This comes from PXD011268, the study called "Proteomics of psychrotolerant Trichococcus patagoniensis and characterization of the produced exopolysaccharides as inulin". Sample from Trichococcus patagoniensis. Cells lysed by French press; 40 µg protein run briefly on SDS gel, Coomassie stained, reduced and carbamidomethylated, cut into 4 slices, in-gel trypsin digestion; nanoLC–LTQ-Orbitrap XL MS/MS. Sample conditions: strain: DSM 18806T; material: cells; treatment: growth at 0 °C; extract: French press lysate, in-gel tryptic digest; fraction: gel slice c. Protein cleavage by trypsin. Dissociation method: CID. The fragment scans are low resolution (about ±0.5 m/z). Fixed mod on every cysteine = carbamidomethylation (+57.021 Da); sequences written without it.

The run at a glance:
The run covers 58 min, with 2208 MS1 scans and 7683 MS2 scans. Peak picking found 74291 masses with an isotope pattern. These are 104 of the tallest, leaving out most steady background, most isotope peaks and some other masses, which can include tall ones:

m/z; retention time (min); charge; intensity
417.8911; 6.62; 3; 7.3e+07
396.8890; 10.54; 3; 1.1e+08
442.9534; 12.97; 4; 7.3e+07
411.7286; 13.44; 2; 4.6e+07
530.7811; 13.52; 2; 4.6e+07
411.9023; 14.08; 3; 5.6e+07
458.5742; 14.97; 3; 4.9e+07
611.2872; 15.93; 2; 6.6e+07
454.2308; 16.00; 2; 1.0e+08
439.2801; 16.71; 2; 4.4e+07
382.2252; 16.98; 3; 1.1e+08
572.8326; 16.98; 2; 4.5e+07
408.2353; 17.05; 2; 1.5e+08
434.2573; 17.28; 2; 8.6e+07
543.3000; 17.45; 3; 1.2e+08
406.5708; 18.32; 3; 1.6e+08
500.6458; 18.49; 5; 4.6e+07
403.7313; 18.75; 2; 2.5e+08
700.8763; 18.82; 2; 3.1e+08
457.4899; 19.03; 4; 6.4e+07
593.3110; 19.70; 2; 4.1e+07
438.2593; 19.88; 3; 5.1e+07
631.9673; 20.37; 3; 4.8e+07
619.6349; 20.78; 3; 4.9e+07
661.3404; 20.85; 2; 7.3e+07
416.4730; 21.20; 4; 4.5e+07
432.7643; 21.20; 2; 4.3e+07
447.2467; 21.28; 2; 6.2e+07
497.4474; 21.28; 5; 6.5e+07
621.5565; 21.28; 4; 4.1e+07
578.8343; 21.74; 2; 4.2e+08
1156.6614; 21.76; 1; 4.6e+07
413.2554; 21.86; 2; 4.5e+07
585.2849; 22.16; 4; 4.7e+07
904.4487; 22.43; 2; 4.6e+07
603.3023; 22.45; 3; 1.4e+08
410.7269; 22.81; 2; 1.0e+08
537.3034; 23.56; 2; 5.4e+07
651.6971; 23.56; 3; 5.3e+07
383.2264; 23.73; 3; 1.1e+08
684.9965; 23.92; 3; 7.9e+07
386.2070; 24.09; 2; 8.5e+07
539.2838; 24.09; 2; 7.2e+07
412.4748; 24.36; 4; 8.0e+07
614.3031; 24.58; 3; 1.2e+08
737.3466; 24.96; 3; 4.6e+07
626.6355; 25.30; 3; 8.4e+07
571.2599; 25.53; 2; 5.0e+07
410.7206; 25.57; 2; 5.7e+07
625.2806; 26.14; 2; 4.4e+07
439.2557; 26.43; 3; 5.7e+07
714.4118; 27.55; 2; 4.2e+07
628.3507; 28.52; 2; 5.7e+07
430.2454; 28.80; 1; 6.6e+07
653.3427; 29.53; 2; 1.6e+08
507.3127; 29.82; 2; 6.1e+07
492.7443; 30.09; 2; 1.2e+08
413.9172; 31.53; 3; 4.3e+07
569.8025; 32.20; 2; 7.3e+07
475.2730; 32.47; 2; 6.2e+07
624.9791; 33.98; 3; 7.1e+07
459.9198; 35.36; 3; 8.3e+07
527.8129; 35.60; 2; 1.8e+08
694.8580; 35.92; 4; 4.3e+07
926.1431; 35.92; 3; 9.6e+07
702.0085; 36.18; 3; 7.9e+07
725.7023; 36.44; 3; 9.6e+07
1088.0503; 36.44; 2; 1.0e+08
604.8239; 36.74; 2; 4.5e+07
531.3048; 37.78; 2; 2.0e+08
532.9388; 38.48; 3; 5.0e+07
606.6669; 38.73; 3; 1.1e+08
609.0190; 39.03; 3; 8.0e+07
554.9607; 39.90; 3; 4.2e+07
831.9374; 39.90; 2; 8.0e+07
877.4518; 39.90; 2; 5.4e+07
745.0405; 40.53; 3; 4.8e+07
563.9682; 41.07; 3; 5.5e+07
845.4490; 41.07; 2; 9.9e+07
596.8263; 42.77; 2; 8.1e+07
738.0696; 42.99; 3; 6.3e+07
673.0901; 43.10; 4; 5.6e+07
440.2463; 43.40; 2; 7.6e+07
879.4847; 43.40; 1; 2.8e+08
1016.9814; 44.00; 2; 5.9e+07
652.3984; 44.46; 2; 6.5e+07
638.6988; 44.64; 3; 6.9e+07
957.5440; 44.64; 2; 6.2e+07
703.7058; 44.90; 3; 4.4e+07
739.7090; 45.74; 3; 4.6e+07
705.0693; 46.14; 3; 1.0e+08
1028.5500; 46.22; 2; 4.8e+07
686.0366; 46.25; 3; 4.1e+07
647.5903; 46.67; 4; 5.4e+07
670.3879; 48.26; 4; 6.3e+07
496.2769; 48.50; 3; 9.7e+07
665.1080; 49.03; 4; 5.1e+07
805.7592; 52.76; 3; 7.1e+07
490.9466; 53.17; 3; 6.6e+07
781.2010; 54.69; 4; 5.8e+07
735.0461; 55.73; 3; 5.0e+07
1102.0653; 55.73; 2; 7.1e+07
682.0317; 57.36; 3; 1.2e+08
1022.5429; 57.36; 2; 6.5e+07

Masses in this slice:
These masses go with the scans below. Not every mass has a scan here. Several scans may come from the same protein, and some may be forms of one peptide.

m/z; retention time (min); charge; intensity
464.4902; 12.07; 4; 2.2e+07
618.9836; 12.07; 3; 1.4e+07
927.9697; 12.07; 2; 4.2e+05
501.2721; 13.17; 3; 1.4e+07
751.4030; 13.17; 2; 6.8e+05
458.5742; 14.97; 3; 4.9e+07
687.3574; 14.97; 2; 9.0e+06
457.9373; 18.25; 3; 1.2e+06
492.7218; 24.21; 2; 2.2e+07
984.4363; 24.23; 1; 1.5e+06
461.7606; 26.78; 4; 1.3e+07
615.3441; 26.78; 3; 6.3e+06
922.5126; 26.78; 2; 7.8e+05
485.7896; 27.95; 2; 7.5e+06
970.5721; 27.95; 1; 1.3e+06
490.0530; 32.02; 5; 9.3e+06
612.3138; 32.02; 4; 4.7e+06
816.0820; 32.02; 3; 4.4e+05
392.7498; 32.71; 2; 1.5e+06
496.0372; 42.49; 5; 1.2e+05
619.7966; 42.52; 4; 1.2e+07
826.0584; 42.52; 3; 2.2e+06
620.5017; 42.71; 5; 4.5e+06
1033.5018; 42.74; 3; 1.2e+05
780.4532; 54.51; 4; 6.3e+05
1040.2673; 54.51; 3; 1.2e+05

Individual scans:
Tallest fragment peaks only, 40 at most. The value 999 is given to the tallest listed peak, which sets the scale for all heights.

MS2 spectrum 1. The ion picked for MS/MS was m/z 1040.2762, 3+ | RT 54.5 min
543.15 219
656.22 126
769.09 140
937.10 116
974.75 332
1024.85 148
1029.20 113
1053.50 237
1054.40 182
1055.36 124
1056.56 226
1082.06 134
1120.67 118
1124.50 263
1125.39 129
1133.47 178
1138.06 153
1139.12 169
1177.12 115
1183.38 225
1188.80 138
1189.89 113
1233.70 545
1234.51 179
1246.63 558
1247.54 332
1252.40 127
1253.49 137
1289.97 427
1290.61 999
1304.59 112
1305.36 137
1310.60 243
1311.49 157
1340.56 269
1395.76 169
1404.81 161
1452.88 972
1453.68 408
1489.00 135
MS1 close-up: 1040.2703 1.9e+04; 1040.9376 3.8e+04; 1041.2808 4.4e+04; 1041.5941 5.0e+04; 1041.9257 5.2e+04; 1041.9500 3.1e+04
Match: VSLSIKDTLAGPWNAIAEKAPIGAVLTGVVK
Confidence in the match: fairly high
Source protein: SSU ribosomal protein S1P (C8U37_10772, A0A2T5ILJ9)
Interpreted peaks: y15 (1452.88), y25(2+) (1246.63), y15+i (1453.68), a13 (1340.56), y12 (1124.50), y26(2+) (1310.60), y11 (1053.50), b11(2+) (543.15), y11+i (1054.40), b22(2+) (1139.12), y23(2+) (1138.06), y24(2+) (1188.80), b21(2+) or y22(2+) (1082.06), y12+i (1125.39), b25(2+) or y13 (1252.40)

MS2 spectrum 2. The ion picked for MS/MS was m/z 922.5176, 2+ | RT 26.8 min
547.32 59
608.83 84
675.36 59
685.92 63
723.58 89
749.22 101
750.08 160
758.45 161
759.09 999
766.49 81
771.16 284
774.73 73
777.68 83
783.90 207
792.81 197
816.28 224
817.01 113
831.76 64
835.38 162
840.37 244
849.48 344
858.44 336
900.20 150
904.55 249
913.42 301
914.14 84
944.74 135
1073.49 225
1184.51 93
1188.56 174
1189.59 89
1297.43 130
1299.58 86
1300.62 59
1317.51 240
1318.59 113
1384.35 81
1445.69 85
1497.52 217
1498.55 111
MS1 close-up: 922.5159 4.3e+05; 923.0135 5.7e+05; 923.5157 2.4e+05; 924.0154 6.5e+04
Match: VLDAKEDEQRLSLSIK
Confidence in the match: high
Source protein: SSU ribosomal protein S1P (C8U37_10772, A0A2T5ILJ9)
Interpreted peaks: y13(2+) (759.09), b15(2+) (849.48), p-H2O(2+) (913.42), b7 (771.16), y11 (1317.51), y9 (1073.49), y7 (816.28), b13 (1497.52), b14(2+) (792.81), y10 (1188.56), b8 (900.20), b11 (1297.43), y11+i (1318.59), b13+i (1498.55), b10 (1184.51), y12(2+) (723.58), y10+i (1189.59), y11-H2O (1299.58), y12 (1445.69), p-NH3(2+) (914.14), b12 (1384.35), y5 (547.32)

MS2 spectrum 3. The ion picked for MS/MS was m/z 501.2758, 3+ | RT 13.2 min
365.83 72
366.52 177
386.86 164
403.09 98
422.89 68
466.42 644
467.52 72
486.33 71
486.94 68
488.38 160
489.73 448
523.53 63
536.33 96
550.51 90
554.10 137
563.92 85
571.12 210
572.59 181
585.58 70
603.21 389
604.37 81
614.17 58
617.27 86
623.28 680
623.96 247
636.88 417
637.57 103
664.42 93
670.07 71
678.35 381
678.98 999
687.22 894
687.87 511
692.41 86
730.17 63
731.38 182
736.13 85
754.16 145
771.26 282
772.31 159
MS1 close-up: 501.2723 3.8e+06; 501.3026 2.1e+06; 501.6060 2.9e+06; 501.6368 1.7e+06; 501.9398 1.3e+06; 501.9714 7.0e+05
Match: KQAQDSIKDEAIR
Confidence in the match: high
Source protein: Small ribosomal subunit protein uS2 (rpsB, A0A2T5IKB4)
Interpreted peaks: y12(2+) (687.22), y11(2+) (623.28), y8(2+) (466.42), y5 (603.21), b7 (771.26), b5 (571.12), y6 (731.38), b10(2+) (572.59), y6(2+) (366.52), y4 (488.38), b7+i (772.31), b5-NH3 (554.10), b12(2+) (664.42), y5+i (604.37), y7(2+) (422.89)

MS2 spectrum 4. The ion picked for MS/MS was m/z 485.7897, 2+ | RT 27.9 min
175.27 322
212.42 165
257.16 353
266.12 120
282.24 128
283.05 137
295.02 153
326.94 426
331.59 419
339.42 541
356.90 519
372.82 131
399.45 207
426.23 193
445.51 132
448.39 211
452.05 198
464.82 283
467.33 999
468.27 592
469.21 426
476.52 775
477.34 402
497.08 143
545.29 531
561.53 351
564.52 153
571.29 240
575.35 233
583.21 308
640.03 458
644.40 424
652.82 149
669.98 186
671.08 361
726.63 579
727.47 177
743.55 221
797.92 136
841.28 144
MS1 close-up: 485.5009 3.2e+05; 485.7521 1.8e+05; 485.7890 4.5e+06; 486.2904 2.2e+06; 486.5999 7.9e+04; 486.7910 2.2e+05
Match: GGLVVDVGVR
Confidence in the match: high
Source protein: SSU ribosomal protein S1P (C8U37_10772, A0A2T5ILJ9)
Interpreted peaks: p-H2O(2+) (476.52), y5 (545.29), y6 (644.40), y1 (175.27), y7 (743.55), b5 (426.23)

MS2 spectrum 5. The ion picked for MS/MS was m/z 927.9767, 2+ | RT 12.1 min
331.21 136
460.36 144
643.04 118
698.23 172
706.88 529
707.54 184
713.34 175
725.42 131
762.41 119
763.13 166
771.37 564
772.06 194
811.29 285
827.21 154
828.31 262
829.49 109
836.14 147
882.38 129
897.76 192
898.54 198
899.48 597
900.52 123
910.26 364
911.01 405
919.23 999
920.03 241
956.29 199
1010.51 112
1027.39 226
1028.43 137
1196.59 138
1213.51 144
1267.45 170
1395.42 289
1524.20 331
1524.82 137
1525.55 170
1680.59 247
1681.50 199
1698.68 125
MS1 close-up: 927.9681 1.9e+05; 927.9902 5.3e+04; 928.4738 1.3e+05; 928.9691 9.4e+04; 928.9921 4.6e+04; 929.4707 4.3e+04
Match: ALEEKAANEAPAAEERR
Confidence in the match: high
Source protein: SSU ribosomal protein S1P (C8U37_10772, A0A2T5ILJ9)
Interpreted peaks: p-H2O(2+) (919.23), y8 (899.48), y14(2+) (771.37), y13(2+) (706.88), b14 (1395.42), y7-NH3 (811.29), y7 (828.31), b16 (1680.59), b10 (1027.39), b9 (956.29), b16+i (1681.50), b7 (713.34), y12-NH3 (1267.45), b8 (827.21), y15(2+) (836.14), y3 (460.36), y11 (1213.51), y2 (331.21), y8-NH3 (882.38), y8+i (900.52), y14-H2O(2+) (762.41), y12(2+) or y5-NH3 (643.04), y9-H2O or b10-NH3 (1010.51), y7+i (829.49)

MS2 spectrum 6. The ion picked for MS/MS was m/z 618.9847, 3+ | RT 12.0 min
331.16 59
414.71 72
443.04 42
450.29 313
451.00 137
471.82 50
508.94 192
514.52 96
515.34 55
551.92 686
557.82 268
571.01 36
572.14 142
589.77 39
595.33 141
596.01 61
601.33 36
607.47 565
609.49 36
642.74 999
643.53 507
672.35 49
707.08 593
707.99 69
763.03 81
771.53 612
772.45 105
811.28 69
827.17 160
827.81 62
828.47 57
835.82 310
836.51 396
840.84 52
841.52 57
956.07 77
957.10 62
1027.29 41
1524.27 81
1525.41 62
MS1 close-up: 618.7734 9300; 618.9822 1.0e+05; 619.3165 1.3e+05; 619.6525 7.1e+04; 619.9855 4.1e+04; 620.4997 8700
The same neutral mass as scan 5, at another charge and at about the same time. Recurring here: scan 5's b8, b9, b10, y2, y13(2+), y14(2+) and y15(2+).
Match: ALEEKAANEAPAAEERR
Confidence in the match: high
Source protein: SSU ribosomal protein S1P (C8U37_10772, A0A2T5ILJ9)
Interpreted peaks: y12(2+) (642.74), y14(2+) (771.53), y13(2+) (707.08), y11(2+) (607.47), y8(2+) (450.29), y15(2+) (835.82), y15(3+) (557.82), b8 (827.17), y4-NH3 or y10(2+) (572.14), y16(3+) (595.33), b15(2+) (763.03), b15 (1524.27), b9 (956.07), y7-NH3 (811.28), b15+i (1525.41), y2 (331.16), b16(2+) (840.84), b10 (1027.29)

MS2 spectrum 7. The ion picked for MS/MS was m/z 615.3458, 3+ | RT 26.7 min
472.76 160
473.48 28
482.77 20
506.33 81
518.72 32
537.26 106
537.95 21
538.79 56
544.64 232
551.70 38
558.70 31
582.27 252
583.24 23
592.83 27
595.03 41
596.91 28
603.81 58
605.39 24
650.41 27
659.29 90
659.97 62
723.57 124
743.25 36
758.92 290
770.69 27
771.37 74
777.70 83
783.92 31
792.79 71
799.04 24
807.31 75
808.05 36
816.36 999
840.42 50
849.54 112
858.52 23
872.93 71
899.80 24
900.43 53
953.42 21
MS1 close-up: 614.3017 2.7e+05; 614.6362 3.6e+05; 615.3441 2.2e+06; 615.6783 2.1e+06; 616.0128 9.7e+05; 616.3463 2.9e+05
The same neutral mass as scan 2, at another charge and at about the same time. Recurring here: that scan's b7, b8, b14(2+), b15(2+), y12(2+) and y13(2+).
Match: VLDAKEDEQRLSLSIK
Confidence in the match: high
Source protein: SSU ribosomal protein S1P (C8U37_10772, A0A2T5ILJ9)
Interpreted peaks: y7 or y14(2+) (816.36), y13(2+) (758.92), y15(3+) (582.27), y14(3+) (544.64), y8(2+) (472.76), y12(2+) (723.57), b15(2+) (849.54), y9(2+) (537.26), y11(2+) (659.29), b7 (771.37), y15(2+) (872.93), b14(2+) (792.79), b8 (900.43), b10(2+) (592.83)

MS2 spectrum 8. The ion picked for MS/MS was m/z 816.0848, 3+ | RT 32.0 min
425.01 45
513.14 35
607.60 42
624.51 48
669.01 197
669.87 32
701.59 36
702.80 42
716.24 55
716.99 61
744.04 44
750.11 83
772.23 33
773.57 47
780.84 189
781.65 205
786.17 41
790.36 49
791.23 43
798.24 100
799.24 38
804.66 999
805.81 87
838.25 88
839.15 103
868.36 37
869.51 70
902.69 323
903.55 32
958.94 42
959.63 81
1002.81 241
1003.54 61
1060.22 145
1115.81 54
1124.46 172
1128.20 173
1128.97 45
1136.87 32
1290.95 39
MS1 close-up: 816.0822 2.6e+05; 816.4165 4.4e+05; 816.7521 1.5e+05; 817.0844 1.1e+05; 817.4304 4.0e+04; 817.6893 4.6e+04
Match: QAQDSIKDEAIRSGQFFVNHR
Confidence in the match: high
Source protein: Small ribosomal subunit protein uS2 (rpsB, A0A2T5IKB4)
Interpreted peaks: y15(2+) (902.69), y17(2+) (1002.81), y13(2+) (780.84), y19(2+) (1124.46), y18(2+) (1060.22), y14(2+) (838.25), y19(3+) or b14(2+) (750.11), b8-NH3 (869.51), y12(2+) (716.24), y10(2+) (624.51), y20(3+) (773.57), y16(2+) (958.94), b8-H2O (868.36), b5-NH3 (513.14), b20(2+) (1136.87)

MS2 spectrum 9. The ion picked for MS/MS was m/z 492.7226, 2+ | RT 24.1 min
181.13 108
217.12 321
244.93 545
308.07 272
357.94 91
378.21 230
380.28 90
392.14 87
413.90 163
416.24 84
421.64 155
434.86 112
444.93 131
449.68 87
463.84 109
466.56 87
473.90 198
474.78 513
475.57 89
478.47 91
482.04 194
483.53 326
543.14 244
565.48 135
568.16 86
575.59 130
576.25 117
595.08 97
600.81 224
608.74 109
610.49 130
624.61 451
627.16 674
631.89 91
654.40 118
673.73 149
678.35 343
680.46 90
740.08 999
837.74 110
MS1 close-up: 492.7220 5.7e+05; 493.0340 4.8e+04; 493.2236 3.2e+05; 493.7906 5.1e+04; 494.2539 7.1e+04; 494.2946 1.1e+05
Match: DELYDAMK
Confidence in the match: fairly high
Source protein: Foldase protein PrsA (prsA, A0A2T5IQV6)
Interpreted peaks: y6 (740.08), y5 (627.16), b2 (244.93), p-H2O(2+) (483.53), a2 (217.12), b3 (357.94)

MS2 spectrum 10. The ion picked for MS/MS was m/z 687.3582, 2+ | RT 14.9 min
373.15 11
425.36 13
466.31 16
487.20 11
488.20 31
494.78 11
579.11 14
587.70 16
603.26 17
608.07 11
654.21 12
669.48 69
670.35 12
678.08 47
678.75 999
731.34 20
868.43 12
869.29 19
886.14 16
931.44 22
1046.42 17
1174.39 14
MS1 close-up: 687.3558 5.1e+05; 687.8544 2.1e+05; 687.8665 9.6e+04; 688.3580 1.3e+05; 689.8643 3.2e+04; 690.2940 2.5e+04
Against scan 3, the neutral mass is about 128.10 Da lighter. The peaks in common include scan 3's y4, y5 and y6.
Match: QAQDSIKDEAIR
Confidence in the match: high
Source protein: Small ribosomal subunit protein uS2 (rpsB, A0A2T5IKB4)
Interpreted peaks: p-H2O(2+) (678.75), y4 (488.20), y8 (931.44), y6 (731.34), y5 (603.26)

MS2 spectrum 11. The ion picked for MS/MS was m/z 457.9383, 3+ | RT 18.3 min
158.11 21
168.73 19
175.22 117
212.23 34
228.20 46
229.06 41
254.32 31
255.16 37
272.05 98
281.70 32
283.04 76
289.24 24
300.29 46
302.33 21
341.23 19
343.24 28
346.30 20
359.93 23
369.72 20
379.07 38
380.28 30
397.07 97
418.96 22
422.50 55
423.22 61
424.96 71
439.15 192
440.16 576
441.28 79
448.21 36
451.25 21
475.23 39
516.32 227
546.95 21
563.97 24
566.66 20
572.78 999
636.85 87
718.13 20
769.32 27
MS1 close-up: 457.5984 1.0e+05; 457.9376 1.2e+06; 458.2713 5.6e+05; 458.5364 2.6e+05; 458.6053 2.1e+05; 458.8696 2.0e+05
Match: VKILSIDKENGR
Confidence in the match: high
Source protein: SSU ribosomal protein S1P (C8U37_10772, A0A2T5ILJ9)
Interpreted peaks: y10(2+) (572.78), b8-H2O(2+) (440.16), y9(2+) (516.32), y1 (175.22), y7-H2O(3+) (272.05), y11(2+) (636.85), b2 (228.20), y4 (475.23), y6(2+) (359.93), y1-NH3 (158.11), y3 (346.30), b3 (341.23)

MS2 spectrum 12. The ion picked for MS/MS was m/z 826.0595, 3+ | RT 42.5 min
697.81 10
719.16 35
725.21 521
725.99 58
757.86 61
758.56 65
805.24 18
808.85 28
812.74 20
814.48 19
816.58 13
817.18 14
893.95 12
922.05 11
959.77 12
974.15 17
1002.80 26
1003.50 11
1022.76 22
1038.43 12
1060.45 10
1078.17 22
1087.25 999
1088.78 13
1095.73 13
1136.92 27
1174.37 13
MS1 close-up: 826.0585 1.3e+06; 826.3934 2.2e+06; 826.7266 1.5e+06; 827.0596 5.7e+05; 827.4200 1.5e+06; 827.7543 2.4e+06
Match: GFVPASMVEDHFVEDFSSYKGK
Confidence in the match: fairly high
Source protein: SSU ribosomal protein S1P (C8U37_10772, A0A2T5ILJ9)
Interpreted peaks: y19(2+) (1087.25), y19(3+) (725.21), y17(2+) (1002.80), y19-H2O(2+) (1078.17)

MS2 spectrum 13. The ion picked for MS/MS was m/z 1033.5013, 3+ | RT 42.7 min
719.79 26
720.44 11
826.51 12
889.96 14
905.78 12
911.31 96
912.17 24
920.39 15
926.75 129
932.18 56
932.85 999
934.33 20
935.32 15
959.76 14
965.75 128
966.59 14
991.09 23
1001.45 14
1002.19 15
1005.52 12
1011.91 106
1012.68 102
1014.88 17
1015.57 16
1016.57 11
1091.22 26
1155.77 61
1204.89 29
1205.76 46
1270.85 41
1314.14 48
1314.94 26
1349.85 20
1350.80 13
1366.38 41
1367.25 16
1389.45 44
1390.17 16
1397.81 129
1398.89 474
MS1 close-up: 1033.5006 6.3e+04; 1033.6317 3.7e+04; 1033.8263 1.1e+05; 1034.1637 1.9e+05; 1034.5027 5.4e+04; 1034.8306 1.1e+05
Match: GFVPASMVEDHFVEDFSSYKGKVM[+15.9949]TFK
Confidence in the match: fairly high
Source protein: SSU ribosomal protein S1P (C8U37_10772, A0A2T5ILJ9)
Interpreted peaks: y24(3+) (932.85), y24(2+) (1397.81), y19(2+) (1155.77), y22(2+) (1314.14), y12(2+) (719.79), y18(2+) (1091.22), y23(2+) (1349.85)

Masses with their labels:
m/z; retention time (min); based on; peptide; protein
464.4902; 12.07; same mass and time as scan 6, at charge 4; ALEEKAANEAPAAEERR; SSU ribosomal protein S1P (A0A2T5ILJ9)
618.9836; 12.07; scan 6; ALEEKAANEAPAAEERR; SSU ribosomal protein S1P (A0A2T5ILJ9)
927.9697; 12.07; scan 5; ALEEKAANEAPAAEERR; SSU ribosomal protein S1P (A0A2T5ILJ9)
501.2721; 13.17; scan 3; KQAQDSIKDEAIR; rpsB
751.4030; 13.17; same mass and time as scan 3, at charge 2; KQAQDSIKDEAIR; rpsB
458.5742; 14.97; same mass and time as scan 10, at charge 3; QAQDSIKDEAIR; rpsB
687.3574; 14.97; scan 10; QAQDSIKDEAIR; rpsB
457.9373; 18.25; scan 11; VKILSIDKENGR; SSU ribosomal protein S1P (A0A2T5ILJ9)
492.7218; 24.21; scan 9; DELYDAMK; prsA
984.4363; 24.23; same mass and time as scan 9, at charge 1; DELYDAMK; prsA
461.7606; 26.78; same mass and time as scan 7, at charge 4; VLDAKEDEQRLSLSIK; SSU ribosomal protein S1P (A0A2T5ILJ9)
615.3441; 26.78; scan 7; VLDAKEDEQRLSLSIK; SSU ribosomal protein S1P (A0A2T5ILJ9)
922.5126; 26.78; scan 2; VLDAKEDEQRLSLSIK; SSU ribosomal protein S1P (A0A2T5ILJ9)
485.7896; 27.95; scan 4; GGLVVDVGVR; SSU ribosomal protein S1P (A0A2T5ILJ9)
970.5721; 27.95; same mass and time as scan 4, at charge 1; GGLVVDVGVR; SSU ribosomal protein S1P (A0A2T5ILJ9)
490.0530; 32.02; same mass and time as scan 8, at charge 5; QAQDSIKDEAIRSGQFFVNHR; rpsB
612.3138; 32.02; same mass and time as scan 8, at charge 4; QAQDSIKDEAIRSGQFFVNHR; rpsB
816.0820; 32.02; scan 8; QAQDSIKDEAIRSGQFFVNHR; rpsB
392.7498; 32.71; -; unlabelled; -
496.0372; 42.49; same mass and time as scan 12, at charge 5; GFVPASMVEDHFVEDFSSYKGK; SSU ribosomal protein S1P (A0A2T5ILJ9)
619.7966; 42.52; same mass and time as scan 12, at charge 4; GFVPASMVEDHFVEDFSSYKGK; SSU ribosomal protein S1P (A0A2T5ILJ9)
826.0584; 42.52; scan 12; GFVPASMVEDHFVEDFSSYKGK; SSU ribosomal protein S1P (A0A2T5ILJ9)
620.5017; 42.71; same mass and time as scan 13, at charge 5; GFVPASMVEDHFVEDFSSYKGKVM[+15.9949]TFK; SSU ribosomal protein S1P (A0A2T5ILJ9)
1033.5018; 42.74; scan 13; GFVPASMVEDHFVEDFSSYKGKVM[+15.9949]TFK; SSU ribosomal protein S1P (A0A2T5ILJ9)
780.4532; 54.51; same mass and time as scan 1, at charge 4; VSLSIKDTLAGPWNAIAEKAPIGAVLTGVVK; SSU ribosomal protein S1P (A0A2T5ILJ9)
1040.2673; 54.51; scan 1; VSLSIKDTLAGPWNAIAEKAPIGAVLTGVVK; SSU ribosomal protein S1P (A0A2T5ILJ9)

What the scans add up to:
- Scans 1, 2, 4, 5, 6, 7, 11, 12 and 13: 7 peptides of SSU ribosomal protein S1P (C8U37_10772, A0A2T5ILJ9). These scans cover residues 138-174, 262-304 and 350-382 of its 420 residues.
- Scans 3, 8 and 10: 3 peptides of Small ribosomal subunit protein uS2 (rpsB, A0A2T5IKB4). These scans cover residues 74-95 of its 261 residues.